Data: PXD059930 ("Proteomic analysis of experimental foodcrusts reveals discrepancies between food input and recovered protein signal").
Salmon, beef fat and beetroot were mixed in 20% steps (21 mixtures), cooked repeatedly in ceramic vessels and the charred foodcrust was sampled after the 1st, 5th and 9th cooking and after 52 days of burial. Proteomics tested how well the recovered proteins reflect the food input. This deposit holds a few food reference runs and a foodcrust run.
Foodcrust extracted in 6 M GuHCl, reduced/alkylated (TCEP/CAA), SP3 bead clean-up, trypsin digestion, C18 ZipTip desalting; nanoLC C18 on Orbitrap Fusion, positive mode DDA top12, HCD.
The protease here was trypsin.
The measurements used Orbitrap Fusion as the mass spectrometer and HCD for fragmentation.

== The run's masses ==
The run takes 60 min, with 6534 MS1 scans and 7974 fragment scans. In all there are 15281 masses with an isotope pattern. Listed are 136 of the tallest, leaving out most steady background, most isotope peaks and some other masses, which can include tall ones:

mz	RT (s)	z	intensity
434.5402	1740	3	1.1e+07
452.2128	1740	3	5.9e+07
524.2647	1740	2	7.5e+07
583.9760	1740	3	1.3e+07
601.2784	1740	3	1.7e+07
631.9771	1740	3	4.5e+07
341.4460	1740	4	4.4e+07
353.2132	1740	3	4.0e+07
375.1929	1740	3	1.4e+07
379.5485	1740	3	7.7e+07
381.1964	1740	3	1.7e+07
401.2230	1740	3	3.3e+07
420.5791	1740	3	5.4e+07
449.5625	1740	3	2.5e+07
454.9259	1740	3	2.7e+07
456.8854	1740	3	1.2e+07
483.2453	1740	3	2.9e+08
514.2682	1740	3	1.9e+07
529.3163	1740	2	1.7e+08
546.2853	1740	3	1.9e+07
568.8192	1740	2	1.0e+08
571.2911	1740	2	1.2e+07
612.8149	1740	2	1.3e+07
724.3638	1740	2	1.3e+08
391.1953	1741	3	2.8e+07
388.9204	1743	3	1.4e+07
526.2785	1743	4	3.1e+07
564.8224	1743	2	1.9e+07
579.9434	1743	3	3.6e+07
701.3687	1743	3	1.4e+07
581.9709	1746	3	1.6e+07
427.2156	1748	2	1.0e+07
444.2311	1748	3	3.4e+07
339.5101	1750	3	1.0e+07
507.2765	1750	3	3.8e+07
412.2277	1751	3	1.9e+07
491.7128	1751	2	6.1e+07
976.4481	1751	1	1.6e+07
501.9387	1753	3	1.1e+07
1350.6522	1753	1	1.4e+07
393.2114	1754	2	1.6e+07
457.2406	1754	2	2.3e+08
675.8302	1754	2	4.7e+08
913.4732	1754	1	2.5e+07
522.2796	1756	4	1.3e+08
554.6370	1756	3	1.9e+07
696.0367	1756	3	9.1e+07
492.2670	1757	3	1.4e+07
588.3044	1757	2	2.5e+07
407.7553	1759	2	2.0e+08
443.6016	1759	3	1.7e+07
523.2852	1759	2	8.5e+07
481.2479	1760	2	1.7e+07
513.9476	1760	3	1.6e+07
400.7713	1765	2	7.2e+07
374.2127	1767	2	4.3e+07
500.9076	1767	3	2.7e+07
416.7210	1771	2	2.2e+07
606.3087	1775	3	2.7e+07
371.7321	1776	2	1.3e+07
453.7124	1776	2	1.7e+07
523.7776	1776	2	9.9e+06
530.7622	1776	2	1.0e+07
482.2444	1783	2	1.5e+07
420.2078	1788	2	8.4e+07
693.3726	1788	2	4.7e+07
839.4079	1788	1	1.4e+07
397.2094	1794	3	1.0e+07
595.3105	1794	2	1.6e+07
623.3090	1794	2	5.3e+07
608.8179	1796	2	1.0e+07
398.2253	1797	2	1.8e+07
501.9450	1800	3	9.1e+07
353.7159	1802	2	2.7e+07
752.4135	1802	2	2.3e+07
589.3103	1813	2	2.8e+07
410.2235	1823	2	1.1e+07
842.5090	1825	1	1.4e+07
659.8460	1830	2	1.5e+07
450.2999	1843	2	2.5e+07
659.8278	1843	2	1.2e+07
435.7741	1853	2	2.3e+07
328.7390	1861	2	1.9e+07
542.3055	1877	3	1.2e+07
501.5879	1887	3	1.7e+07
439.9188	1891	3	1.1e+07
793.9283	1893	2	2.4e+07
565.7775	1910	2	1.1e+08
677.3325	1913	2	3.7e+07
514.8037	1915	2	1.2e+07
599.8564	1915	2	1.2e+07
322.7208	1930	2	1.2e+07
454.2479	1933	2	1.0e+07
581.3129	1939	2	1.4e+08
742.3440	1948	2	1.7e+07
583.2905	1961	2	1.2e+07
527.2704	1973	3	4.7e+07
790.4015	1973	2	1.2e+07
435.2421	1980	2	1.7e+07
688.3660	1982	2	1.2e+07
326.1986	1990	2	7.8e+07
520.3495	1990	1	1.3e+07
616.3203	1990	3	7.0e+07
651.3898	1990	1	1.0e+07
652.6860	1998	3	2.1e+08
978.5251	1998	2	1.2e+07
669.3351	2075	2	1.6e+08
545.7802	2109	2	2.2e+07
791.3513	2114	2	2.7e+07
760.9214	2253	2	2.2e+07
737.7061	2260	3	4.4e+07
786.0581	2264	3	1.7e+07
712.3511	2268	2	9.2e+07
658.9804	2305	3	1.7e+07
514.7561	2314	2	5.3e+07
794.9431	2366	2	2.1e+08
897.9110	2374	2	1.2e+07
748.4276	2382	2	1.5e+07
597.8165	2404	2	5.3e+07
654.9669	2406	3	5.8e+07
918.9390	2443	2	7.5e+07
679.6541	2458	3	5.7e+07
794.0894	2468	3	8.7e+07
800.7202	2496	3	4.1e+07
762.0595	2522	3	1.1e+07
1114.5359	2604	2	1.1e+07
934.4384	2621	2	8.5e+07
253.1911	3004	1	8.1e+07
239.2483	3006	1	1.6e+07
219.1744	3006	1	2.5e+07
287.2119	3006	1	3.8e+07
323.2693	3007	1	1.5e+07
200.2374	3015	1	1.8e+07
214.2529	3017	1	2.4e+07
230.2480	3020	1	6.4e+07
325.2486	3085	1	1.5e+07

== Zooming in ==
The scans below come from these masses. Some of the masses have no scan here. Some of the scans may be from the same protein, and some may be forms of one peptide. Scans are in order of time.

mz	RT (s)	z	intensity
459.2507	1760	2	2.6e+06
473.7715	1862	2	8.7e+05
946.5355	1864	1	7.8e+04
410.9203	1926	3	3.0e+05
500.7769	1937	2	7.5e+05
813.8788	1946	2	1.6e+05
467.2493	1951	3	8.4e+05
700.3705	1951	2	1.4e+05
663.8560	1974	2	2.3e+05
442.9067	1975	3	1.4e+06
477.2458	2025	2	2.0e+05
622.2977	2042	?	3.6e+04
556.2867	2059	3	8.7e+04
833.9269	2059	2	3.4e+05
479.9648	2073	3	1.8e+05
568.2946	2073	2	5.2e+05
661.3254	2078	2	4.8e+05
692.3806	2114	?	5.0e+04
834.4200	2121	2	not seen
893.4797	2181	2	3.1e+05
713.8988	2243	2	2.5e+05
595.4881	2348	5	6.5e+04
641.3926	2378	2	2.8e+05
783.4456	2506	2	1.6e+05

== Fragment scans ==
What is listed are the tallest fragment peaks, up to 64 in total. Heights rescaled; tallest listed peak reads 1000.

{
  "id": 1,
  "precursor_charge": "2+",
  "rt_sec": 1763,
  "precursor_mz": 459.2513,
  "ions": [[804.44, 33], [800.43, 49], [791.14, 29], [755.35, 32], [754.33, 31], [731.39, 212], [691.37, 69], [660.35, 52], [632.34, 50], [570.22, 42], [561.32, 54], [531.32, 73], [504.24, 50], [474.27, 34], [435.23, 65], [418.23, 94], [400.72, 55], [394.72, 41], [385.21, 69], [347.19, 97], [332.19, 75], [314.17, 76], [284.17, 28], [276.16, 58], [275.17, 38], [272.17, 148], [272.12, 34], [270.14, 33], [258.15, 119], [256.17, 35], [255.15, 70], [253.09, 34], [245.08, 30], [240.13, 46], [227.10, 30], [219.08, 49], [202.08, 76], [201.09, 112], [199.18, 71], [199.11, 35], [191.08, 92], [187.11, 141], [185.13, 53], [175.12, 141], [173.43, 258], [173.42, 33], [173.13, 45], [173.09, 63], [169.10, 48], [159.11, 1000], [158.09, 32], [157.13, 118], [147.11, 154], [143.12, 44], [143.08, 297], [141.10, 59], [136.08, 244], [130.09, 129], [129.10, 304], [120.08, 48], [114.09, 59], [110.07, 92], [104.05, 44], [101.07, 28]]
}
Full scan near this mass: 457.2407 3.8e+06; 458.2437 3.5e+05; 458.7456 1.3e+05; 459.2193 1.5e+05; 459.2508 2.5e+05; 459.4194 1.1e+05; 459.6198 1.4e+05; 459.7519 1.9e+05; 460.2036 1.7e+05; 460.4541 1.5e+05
Likeliest peptide: SVAELAAEK
Conf.: secure
Source protein: proton-translocating NAD(P)(+) transhydrogenase (nnt2, A0ABM3E171, Salmo salar)
Labelled peaks: y1 147.11; y2 276.16; y3 347.19; y4 418.23; y5 531.32; y6 660.35; y7 731.39; b2 187.11; b3 258.15; y1-H2O 129.10; y1-NH3 130.09; b2-H2O 169.10; b3-H2O 240.13; a2 159.11; internal LAA 256.17; internal AAE 272.12; internal AEL 314.17; internal AELA 385.21

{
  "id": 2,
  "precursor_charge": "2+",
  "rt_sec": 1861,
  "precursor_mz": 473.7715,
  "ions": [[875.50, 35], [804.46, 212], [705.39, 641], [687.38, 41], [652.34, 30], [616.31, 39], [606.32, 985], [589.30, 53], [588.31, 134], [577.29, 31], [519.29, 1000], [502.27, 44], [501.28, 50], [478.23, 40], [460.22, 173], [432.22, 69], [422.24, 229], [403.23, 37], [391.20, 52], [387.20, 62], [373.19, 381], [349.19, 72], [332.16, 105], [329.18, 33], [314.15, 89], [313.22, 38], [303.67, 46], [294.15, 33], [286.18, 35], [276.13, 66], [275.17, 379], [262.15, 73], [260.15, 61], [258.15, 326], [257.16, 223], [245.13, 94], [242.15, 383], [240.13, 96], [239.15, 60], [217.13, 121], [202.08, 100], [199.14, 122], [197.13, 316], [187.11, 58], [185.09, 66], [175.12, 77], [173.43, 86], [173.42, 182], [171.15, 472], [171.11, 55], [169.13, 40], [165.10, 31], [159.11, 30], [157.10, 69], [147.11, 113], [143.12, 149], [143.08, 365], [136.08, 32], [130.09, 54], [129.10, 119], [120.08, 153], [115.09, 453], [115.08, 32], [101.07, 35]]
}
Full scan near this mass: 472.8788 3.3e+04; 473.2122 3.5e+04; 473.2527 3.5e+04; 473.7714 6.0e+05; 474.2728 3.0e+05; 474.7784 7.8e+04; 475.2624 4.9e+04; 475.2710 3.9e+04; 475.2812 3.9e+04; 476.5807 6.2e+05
Likeliest peptide: AAVVSPFQK
Conf.: secure
Source protein: proton-translocating NAD(P)(+) transhydrogenase (nnt2, A0ABM3E171, Salmo salar)
Labelled peaks: y1 147.11; y2 275.17; y3 422.24; y4 519.29; y4^2 260.15; y5 606.32; y5^2 303.67; y6 705.39; y7 804.46; y8 875.50; b2 143.08; b3 242.15; y1-H2O 129.10; y1-NH3 130.09; y2-H2O 257.16; y2-NH3 258.15; y4-H2O 501.28; y4-NH3 502.27; y5-H2O 588.31; y5-NH3 589.30; y6-H2O 687.38; a2 115.09; internal AV-CO 143.12; internal SP-CO 157.10; internal VS-CO 159.11; internal AV 171.11; internal VV-CO 171.15; internal SP 185.09; internal VS 187.11; internal VV 199.14; internal PF-CO 217.13; internal PF 245.13; internal FQ 276.13; internal VVS 286.18; internal SPF-H2O 314.15; internal SPF 332.16; internal PFQ 373.19; internal SPFQ 460.22; immonium Q 101.07; immonium F 120.08

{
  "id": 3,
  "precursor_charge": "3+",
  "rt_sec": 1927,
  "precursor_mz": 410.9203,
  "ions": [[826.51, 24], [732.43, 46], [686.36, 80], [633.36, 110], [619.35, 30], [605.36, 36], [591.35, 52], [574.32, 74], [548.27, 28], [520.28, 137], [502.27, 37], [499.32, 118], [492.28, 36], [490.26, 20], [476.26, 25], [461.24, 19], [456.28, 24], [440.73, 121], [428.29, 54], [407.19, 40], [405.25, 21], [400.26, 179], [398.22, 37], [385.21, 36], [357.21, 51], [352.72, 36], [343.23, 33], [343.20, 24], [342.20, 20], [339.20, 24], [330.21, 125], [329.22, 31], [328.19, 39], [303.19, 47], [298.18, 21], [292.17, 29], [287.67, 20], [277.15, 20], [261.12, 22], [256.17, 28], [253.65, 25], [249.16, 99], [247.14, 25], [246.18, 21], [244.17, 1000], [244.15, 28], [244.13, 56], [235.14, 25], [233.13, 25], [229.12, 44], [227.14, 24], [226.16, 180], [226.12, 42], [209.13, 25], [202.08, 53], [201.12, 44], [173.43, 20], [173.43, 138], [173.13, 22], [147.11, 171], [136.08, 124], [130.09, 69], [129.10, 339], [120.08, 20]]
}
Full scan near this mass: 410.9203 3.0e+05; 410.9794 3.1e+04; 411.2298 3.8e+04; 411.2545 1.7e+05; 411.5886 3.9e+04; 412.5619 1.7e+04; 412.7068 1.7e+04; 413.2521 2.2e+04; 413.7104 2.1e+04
Likeliest peptide: LYKDLVVGVPK
Conf.: secure
Source protein: proton-translocating NAD(P)(+) transhydrogenase (nnt2, A0ABM3E171, Salmo salar)
Labelled peaks: y1 147.11; y2 244.17; y3 343.23; y4 400.26; y5 499.32; y8 826.51; b2 277.15; b3 405.25; b4 520.28; b5 633.36; b6 732.43; y1-H2O 129.10; y1-NH3 130.09; y2-H2O 226.16; y2-NH3 227.14; b4-H2O 502.27; a2 249.16; a4 492.28; a5 605.36; internal DL-CO 201.12; internal DL 229.12; internal KD 244.13; internal VVG 256.17; internal YK 292.17; internal DLV 328.19; internal KDL 357.21; internal YKD 407.19; internal KDLV 456.28; immonium Y 136.08

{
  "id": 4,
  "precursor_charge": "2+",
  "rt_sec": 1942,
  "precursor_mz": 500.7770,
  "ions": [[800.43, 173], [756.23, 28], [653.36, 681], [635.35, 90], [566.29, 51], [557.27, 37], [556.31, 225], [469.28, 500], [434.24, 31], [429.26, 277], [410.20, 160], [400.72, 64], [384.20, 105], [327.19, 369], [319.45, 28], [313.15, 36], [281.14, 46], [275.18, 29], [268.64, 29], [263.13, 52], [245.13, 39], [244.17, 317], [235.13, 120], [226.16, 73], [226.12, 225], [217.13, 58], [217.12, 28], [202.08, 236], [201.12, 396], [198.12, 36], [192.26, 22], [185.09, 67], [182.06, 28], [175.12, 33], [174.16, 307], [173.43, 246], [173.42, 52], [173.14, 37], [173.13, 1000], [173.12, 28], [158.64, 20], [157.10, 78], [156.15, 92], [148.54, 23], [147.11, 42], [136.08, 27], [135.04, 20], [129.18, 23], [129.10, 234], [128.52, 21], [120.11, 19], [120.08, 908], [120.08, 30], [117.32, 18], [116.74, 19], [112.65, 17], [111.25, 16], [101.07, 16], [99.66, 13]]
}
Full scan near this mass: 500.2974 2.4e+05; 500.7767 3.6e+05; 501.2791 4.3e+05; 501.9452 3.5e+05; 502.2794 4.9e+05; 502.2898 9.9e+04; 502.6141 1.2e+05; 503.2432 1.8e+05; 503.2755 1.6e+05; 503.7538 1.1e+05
Likeliest peptide: SLFPSPQPK
Conf.: secure
Source protein: proton-translocating NAD(P)(+) transhydrogenase (nnt2, A0ABM3E171, Salmo salar)
Labelled peaks: y1 147.11; y2 244.17; y4 469.28; y5 556.31; y6 653.36; y6^2 327.19; y7 800.43; y7^2 400.72; b2 201.12; y1-H2O 129.10; y2-H2O 226.16; y6-H2O 635.35; a2 173.13; internal PS-CO 157.10; internal PS 185.09; internal PQ-CO 198.12; internal FP-CO 217.13; internal PQ 226.12; internal FP 245.13; internal SPQ 313.15; internal PSPQ 410.20; immonium Q 101.07; immonium F 120.08

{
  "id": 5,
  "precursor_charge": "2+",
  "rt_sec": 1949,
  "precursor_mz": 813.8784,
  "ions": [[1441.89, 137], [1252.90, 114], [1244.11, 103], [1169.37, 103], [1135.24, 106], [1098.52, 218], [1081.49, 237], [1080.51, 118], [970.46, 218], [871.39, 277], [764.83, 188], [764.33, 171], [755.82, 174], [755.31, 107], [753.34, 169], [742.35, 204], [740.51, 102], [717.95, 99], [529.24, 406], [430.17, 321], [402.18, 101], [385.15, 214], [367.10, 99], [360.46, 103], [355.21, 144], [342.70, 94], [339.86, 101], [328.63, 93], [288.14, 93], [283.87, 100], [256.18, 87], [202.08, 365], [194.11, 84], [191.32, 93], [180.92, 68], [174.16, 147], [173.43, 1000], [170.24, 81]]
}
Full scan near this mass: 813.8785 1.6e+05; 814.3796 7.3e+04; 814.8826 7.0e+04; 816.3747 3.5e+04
Likeliest peptide: (pyro)-QGFNVQVESGAGDHAK
Conf.: probable
Source protein: proton-translocating NAD(P)(+) transhydrogenase (nnt2, A0ABM3E171, Salmo salar)
Labelled peaks: y3 355.21; y8 742.35; y9 871.39; y10 970.46; y11 1098.52; b4 430.17; b5 529.24; y11-H2O 1080.51; y11-NH3 1081.49; a3 288.14; a4 402.18

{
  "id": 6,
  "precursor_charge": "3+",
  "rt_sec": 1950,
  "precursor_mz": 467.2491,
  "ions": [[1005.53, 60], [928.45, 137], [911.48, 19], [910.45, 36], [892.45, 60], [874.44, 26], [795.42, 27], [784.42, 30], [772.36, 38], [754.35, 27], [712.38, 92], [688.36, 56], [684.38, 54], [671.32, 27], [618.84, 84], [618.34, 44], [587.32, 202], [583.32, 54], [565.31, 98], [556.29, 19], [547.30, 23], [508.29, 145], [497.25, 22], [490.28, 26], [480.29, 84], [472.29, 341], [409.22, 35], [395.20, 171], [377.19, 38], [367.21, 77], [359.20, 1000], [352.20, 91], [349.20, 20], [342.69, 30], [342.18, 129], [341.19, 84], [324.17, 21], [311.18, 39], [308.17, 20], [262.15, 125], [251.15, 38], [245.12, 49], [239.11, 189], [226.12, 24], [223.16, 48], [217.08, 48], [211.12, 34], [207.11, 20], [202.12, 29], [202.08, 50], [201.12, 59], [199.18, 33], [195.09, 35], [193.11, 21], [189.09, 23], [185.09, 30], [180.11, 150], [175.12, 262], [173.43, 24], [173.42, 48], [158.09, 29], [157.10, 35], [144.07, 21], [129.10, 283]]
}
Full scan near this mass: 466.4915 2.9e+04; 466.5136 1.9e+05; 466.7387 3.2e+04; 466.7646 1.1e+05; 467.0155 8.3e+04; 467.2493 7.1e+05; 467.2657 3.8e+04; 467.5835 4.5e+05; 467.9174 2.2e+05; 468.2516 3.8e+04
Likeliest peptide: GVTHIGFTDLPSR
Conf.: secure
Source protein: proton-translocating NAD(P)(+) transhydrogenase (nnt2, A0ABM3E171, Salmo salar)
Labelled peaks: y1 175.12; y2 262.15; y3 359.20; y3^2 180.11; y4 472.29; y5 587.32; y6 688.36; y8 892.45; y9 1005.53; b2 157.10; b4 395.20; b5 508.29; b6 565.31; b7 712.38; b9 928.45; y1-NH3 158.09; y2-NH3 245.12; y3-H2O 341.19; y3-NH3 342.18; y8-H2O 874.44; b4-H2O 377.19; b5-H2O 490.28; b6-H2O 547.30; b8-H2O 795.42; b9-H2O 910.45; a2 129.10; a4 367.21; a5 480.29; a7 684.38; internal PS 185.09; internal TD-CO 189.09; internal VT 201.12; internal TH-CO 211.12; internal TD 217.08; internal HI-CO 223.16; internal TH 239.11; internal HI 251.15; internal HIG 308.17; internal THI 352.20; internal THIG 409.22

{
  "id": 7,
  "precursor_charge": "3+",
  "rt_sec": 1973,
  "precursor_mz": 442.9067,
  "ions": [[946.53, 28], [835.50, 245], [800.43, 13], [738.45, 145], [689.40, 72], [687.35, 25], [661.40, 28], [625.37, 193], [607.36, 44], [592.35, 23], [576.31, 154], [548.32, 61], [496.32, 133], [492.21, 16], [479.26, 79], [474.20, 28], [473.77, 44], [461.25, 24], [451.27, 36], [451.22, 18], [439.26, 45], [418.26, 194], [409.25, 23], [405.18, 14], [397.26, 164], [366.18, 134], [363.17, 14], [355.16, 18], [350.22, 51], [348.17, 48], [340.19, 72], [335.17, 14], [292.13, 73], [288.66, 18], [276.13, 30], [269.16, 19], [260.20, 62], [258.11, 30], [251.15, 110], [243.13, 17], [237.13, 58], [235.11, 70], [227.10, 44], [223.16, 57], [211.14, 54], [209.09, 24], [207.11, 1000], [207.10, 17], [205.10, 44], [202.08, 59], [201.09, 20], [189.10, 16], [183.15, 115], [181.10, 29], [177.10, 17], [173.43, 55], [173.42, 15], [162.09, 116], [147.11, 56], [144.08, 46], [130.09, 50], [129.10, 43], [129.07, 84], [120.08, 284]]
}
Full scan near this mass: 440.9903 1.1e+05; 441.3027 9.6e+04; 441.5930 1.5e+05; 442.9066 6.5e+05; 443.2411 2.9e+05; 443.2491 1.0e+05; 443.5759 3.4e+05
Likeliest peptide: SFGAEPLEVHIK
Conf.: secure
Source protein: proton-translocating NAD(P)(+) transhydrogenase (nnt2, A0ABM3E171, Salmo salar)
Labelled peaks: y1 147.11; y2 260.20; y3 397.26; y4 496.32; y5 625.37; y6 738.45; y7 835.50; y7^2 418.26; b2 235.11; b3 292.13; b4 363.17; b5 492.21; y1-H2O 129.10; y1-NH3 130.09; y5-H2O 607.36; y7-H2O^2 409.25; y8-H2O 946.53; y8-H2O^2 473.77; b5-H2O 474.20; a2 207.11; a4 335.17; internal GA 129.07; internal FG-CO 177.10; internal PL-CO 183.15; internal AE 201.09; internal FG 205.10; internal EP-H2O 209.09; internal PL 211.14; internal HI-CO 223.16; internal EP 227.10; internal VH 237.13; internal LE 243.13; internal HI 251.15; internal GAE 258.11; internal FGA 276.13; internal EPL 340.19; internal EVH-H2O 348.17; internal VHI 350.22; internal GAEP 355.16; internal EVH 366.18; internal FGAE 405.18; internal PLEV 439.26; internal LEVH 479.26; internal PLEVH 576.31; internal PLEVHI 689.40; immonium F 120.08

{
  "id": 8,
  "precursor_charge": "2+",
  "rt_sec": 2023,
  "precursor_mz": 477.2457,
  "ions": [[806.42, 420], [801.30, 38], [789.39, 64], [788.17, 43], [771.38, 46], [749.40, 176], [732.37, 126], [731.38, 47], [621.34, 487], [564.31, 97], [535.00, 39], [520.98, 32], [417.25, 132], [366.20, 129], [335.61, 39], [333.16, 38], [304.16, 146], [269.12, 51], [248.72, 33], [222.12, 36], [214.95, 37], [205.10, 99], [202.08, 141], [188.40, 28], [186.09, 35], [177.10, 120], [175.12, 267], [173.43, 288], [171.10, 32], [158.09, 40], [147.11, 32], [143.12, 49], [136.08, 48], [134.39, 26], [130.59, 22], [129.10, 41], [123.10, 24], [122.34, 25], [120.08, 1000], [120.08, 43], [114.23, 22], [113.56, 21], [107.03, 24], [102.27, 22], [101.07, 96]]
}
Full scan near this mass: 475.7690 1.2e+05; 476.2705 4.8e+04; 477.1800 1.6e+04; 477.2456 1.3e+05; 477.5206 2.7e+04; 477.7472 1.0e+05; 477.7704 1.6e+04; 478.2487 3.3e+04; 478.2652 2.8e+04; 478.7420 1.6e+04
Likeliest peptide: FGQGFLER
Conf.: secure
Source protein: Cardiomyopathy-associated protein 5 isoform X1 (LOC106590279, A0ABM3DZ37, Salmo salar)
Labelled peaks: y1 175.12; y2 304.16; y3 417.25; y4 564.31; y5 621.34; y6 749.40; y7 806.42; b2 205.10; b3 333.16; y1-NH3 158.09; y6-H2O 731.38; y6-NH3 732.37; y6-H2O^2 366.20; y7-NH3 789.39; a2 177.10; internal GQ 186.09; immonium Q 101.07; immonium F 120.08

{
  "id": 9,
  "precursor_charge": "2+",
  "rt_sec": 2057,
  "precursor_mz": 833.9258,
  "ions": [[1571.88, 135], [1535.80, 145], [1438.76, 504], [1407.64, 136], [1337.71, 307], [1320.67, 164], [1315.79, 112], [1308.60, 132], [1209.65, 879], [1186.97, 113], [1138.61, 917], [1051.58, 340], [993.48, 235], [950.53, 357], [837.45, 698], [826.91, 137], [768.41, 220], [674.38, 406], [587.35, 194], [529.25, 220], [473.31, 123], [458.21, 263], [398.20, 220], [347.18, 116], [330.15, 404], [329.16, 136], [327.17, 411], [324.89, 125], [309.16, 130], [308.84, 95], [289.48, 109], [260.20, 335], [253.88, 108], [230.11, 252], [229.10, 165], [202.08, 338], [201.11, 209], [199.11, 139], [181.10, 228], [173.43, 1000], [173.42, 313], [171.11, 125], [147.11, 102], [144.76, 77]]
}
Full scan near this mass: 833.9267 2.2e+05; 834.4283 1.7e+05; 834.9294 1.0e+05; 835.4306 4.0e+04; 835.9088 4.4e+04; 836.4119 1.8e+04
Likeliest peptide: MPTQASTLYSNNVLK
Conf.: secure
Source protein: proton-translocating NAD(P)(+) transhydrogenase (nnt2, A0ABM3E171, Salmo salar)
Labelled peaks: y1 147.11; y2 260.20; y4 473.31; y5 587.35; y6 674.38; y7 837.45; y8 950.53; y9 1051.58; y10 1138.61; y11 1209.65; y12 1337.71; y13 1438.76; y14 1535.80; y14^2 768.41; b2 229.10; b3 330.15; b4 458.21; b5 529.25; b9 993.48; b12 1308.60; y12-NH3 1320.67; a2 201.11; internal PT-CO 171.11; internal PT-H2O 181.10; internal PT 199.11; internal TQ 230.11; internal PTQ-H2O 309.16; internal PTQ 327.17; internal PTQA 398.20

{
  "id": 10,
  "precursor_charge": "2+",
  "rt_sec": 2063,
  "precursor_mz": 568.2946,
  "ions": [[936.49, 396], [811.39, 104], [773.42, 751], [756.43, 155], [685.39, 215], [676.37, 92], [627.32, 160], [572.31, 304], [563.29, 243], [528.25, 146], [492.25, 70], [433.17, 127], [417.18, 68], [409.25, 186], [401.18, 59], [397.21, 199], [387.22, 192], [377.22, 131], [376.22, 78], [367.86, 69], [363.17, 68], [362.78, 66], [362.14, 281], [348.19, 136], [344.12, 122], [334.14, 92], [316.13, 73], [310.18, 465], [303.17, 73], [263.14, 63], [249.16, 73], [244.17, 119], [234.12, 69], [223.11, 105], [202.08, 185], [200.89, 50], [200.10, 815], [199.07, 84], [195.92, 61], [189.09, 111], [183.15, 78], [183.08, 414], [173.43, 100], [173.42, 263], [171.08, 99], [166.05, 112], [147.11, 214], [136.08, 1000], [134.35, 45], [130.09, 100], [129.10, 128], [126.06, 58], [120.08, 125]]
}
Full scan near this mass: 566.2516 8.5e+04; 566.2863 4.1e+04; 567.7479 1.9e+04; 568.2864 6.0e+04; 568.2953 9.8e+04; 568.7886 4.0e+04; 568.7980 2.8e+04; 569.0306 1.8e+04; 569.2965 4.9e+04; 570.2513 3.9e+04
Likeliest peptide: AQYPIADMVK
Conf.: secure
Source protein: proton-translocating NAD(P)(+) transhydrogenase (nnt2, A0ABM3E171, Salmo salar)
Labelled peaks: y1 147.11; y3 377.22; y4 492.25; y5 563.29; y6 676.37; y7 773.42; y7^2 387.22; y8 936.49; b2 200.10; b3 363.17; y1-H2O 129.10; y1-NH3 130.09; b2-NH3 183.08; b6-NH3 627.32; internal PIAD 397.21; internal ADMV 417.18; internal PIADM 528.25; immonium Y 136.08

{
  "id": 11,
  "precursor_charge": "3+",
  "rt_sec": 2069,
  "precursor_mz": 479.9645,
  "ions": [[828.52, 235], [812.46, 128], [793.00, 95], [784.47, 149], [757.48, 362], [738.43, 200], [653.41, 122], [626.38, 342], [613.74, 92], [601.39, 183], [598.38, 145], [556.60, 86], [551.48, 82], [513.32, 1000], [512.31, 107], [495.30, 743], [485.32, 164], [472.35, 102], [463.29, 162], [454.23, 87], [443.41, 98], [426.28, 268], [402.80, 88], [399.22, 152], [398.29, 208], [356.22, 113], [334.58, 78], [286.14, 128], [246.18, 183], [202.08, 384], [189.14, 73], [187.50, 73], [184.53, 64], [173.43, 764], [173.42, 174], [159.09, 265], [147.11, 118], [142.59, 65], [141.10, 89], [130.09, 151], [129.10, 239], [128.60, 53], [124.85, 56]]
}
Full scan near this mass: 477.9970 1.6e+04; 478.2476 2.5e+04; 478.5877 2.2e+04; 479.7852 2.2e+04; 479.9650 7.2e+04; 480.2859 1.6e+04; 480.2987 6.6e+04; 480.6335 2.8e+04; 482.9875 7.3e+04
Likeliest peptide: RVAVSPAGVELLVK
Conf.: secure
Source protein: proton-translocating NAD(P)(+) transhydrogenase (nnt2, A0ABM3E171, Salmo salar)
Labelled peaks: y1 147.11; y2 246.18; y4 472.35; y5 601.39; y7 757.48; y8 828.52; y9^2 463.29; b4 426.28; b5 513.32; b8 738.43; y1-H2O 129.10; y1-NH3 130.09; b5-H2O 495.30; a4 398.29; a5 485.32; internal GVE 286.14; internal ELL 356.22; internal GVEL 399.22; internal PAGVE 454.23

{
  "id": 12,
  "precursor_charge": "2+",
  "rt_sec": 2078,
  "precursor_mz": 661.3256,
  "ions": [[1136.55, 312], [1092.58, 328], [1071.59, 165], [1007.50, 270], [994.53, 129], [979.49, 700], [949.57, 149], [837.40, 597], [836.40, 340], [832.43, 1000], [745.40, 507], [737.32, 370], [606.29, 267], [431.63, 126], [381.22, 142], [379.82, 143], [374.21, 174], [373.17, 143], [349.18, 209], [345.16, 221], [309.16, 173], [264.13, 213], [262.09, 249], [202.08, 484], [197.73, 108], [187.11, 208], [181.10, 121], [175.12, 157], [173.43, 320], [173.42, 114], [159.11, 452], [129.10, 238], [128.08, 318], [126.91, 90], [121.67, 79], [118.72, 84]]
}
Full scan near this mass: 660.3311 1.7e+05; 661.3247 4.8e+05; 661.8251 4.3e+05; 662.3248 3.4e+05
Likeliest peptide: SVEGIVMAADSSR
Conf.: secure
Source protein: Cardiomyopathy-associated protein 5 isoform X1 (LOC106590279, A0ABM3DZ37, Salmo salar)
Labelled peaks: y1 175.12; y3 349.18; y6 606.29; y7 737.32; y8 836.40; b2 187.11; b4 373.17; a2 159.11

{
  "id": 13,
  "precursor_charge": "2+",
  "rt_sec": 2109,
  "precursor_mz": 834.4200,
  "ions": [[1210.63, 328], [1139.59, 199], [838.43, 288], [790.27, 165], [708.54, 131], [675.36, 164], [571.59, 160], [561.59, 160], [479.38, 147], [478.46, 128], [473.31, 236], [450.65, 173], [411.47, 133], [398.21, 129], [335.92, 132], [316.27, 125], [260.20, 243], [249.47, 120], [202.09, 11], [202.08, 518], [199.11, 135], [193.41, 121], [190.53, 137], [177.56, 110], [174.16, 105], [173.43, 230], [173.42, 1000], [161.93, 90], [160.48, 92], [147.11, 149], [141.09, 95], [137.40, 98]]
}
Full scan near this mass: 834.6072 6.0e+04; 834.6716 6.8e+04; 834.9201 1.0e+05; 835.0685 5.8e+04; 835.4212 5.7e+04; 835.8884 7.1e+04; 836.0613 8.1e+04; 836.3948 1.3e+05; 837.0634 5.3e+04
Relative to scan 9, the neutral mass is about 0.99 Da heavier. The peaks in common include that scan's y1, y2 and y4. Shifted by that mass: scan 9's y6 to 675.36, y7 to 838.43, y10 to 1139.59, y11 to 1210.63.
Likeliest peptide: MPTQASTLYSN(deam)NVLK
Conf.: probable
Alternatives: MPTQASTLYSNN(deam)VLK - outside chance
Source protein: proton-translocating NAD(P)(+) transhydrogenase (nnt2, A0ABM3E171, Salmo salar)
Labelled peaks, taking the likeliest candidate: y1 147.11; y2 260.20; y4 473.31; y6 675.36; y7 838.43; y10 1139.59; y11 1210.63; internal PTQA 398.21

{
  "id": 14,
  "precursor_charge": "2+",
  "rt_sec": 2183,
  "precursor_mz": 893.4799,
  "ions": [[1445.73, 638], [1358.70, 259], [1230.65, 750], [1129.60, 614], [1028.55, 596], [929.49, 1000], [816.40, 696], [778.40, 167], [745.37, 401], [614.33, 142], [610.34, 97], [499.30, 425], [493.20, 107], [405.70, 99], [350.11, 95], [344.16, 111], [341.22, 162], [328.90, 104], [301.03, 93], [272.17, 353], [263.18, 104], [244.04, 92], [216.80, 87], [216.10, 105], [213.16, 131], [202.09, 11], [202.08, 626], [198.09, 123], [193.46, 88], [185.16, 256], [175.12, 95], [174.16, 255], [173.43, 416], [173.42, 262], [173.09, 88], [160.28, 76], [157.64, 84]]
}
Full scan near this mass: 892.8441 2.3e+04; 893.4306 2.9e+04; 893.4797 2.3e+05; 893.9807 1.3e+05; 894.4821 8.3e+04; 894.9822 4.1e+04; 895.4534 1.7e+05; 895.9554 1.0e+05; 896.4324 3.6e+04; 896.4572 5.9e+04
Likeliest peptide: LVQSQTTVLAMDQVPR
Conf.: secure
Source protein: proton-translocating NAD(P)(+) transhydrogenase (nnt2, A0ABM3E171, Salmo salar)
Labelled peaks: y1 175.12; y2 272.17; y4 499.30; y5 614.33; y6 745.37; y7 816.40; y8 929.49; y9 1028.55; y10 1129.60; y11 1230.65; y12 1358.70; y13 1445.73; b2 213.16; b3 341.22; y14-H2O^2 778.40; a2 185.16; internal QS-H2O 198.09; internal QS 216.10; internal QSQ 344.16

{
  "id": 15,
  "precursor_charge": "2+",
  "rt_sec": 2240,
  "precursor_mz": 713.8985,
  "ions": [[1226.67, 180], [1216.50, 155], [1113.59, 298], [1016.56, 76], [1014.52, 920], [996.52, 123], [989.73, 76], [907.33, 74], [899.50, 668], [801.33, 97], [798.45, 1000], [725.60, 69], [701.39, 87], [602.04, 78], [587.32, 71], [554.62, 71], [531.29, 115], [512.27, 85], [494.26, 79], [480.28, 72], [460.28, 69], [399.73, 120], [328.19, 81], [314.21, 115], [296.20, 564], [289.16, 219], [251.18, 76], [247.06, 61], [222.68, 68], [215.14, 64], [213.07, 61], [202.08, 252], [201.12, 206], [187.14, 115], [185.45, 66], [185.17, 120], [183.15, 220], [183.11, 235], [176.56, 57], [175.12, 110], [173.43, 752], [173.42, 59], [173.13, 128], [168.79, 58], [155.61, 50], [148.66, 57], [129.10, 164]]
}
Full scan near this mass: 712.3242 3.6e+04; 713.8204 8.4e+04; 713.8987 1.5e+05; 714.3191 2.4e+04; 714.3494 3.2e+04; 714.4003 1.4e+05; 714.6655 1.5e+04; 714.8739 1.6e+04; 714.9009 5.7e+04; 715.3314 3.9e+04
Likeliest peptide: VTLVDTPGIIENR
Conf.: secure
Source protein: Cardiomyopathy-associated protein 5 isoform X1 (LOC106590279, A0ABM3DZ37, Salmo salar)
Labelled peaks: y1 175.12; y2 289.16; y4 531.29; y6 701.39; y7 798.45; y7^2 399.73; y8 899.50; y9 1014.52; y10 1113.59; y11 1226.67; b2 201.12; b3 314.21; y9-H2O 996.52; b2-H2O 183.11; b3-H2O 296.20; a2 173.13; internal TL-CO 187.14; internal TL 215.14; internal LVD 328.19

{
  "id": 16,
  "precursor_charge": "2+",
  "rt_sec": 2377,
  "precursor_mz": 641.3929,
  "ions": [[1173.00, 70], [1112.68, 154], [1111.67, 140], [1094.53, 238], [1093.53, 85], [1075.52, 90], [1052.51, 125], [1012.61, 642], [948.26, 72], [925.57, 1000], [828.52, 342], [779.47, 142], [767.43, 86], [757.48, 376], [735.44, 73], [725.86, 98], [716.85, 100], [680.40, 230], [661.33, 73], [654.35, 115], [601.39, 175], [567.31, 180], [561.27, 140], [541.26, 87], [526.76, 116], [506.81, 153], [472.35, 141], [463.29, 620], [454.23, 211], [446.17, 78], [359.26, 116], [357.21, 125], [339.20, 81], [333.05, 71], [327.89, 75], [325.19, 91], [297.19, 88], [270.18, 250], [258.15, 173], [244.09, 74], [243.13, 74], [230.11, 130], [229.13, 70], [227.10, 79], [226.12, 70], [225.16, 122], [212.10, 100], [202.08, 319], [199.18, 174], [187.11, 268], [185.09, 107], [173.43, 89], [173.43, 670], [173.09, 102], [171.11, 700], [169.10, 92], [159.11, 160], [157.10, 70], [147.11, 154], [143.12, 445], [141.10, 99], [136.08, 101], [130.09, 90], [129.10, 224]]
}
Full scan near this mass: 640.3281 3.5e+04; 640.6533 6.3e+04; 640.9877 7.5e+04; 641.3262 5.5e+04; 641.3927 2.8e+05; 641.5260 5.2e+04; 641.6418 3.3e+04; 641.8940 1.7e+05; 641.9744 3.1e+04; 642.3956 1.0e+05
Compared with scan 11, the neutral mass is about 156.10 Da lighter. The peaks in common include that scan's y1, y4, y5, y7, y8 and y9^2. Shifted by that mass: that scan's b4 to 270.18 (b3 here), b5 to 357.21 (b4 here).
Likeliest peptide: VAVSPAGVELLVK
Conf.: secure
Source protein: proton-translocating NAD(P)(+) transhydrogenase (nnt2, A0ABM3E171, Salmo salar)
Labelled peaks: y1 147.11; y3 359.26; y4 472.35; y5 601.39; y7 757.48; y8 828.52; y9 925.57; y9^2 463.29; y10 1012.61; y10^2 506.81; y11 1111.67; b2 171.11; b3 270.18; b4 357.21; y1-H2O 129.10; y1-NH3 130.09; b4-H2O 339.20; a2 143.12; internal PA-CO 141.10; internal GV 157.10; internal VS-CO 159.11; internal PA 169.10; internal SP 185.09; internal VS 187.11; internal PAG 226.12; internal EL 243.13; internal AVS 258.15; internal PAGV 325.19; internal PAGVE 454.23; internal PAGVEL 567.31; y11 iso1 1112.68

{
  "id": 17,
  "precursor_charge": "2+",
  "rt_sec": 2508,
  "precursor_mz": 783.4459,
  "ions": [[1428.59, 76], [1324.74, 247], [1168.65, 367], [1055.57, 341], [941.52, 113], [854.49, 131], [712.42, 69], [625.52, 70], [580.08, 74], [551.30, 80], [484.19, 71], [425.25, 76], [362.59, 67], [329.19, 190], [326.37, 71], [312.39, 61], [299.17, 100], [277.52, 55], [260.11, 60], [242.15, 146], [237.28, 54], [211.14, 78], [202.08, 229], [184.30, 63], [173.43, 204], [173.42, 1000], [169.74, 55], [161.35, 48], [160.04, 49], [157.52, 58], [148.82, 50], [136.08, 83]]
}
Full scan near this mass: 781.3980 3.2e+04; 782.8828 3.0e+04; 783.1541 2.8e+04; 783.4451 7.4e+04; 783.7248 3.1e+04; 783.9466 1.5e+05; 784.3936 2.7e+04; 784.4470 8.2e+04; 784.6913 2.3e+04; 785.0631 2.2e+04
Likeliest peptide: LQGVLNSAPLMLPGR
Conf.: secure
Source protein: proton-translocating NAD(P)(+) transhydrogenase (nnt2, A0ABM3E171, Salmo salar)
Labelled peaks: y3 329.19; y8 854.49; y9 941.52; y10 1055.57; y11 1168.65; y13 1324.74; b2 242.15; b3 299.17; y4-NH3 425.25

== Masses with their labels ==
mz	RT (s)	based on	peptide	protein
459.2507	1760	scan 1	SVAELAAEK	nnt2
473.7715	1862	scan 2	AAVVSPFQK	nnt2
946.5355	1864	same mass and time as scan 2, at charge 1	AAVVSPFQK	nnt2
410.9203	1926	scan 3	LYKDLVVGVPK	nnt2
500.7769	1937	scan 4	SLFPSPQPK	nnt2
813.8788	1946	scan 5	(pyro)-QGFNVQVESGAGDHAK	nnt2
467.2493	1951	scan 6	GVTHIGFTDLPSR	nnt2
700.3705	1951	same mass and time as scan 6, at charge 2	GVTHIGFTDLPSR	nnt2
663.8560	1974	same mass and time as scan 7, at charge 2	SFGAEPLEVHIK	nnt2
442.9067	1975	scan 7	SFGAEPLEVHIK	nnt2
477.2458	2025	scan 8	FGQGFLER	Cardiomyopathy-associated protein 5 isoform X1 (A0ABM3DZ37)
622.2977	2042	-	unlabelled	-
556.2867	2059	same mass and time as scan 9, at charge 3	MPTQASTLYSNNVLK	nnt2
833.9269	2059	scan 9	MPTQASTLYSNNVLK	nnt2
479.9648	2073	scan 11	RVAVSPAGVELLVK	nnt2
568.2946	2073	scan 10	AQYPIADMVK	nnt2
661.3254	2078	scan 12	SVEGIVMAADSSR	Cardiomyopathy-associated protein 5 isoform X1 (A0ABM3DZ37)
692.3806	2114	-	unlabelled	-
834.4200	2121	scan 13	MPTQASTLYSN(deam)NVLK (site uncertain)	nnt2
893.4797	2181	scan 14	LVQSQTTVLAMDQVPR	nnt2
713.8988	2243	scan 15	VTLVDTPGIIENR	Cardiomyopathy-associated protein 5 isoform X1 (A0ABM3DZ37)
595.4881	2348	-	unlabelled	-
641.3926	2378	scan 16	VAVSPAGVELLVK	nnt2
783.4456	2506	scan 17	LQGVLNSAPLMLPGR	nnt2

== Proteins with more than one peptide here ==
- Scans 1, 2, 3, 4, 5, 6, 7, 9, 10, 11, 13, 14, 16 and 17: 13 peptides of proton-translocating NAD(P)(+) transhydrogenase (nnt2, A0ABM3E171, Salmo salar). These scans cover residues 48-58, 66-95, 162-177, 263-274, 362-389, 429-437, 449-466, 758-772 and 935-944 of its 1080 residues.
- Scans 8, 12 and 15: 3 peptides of Cardiomyopathy-associated protein 5 isoform X1 (LOC106590279, A0ABM3DZ37, Salmo salar). These scans cover residues 634-646, 654-661 and 675-687 of its 966 residues.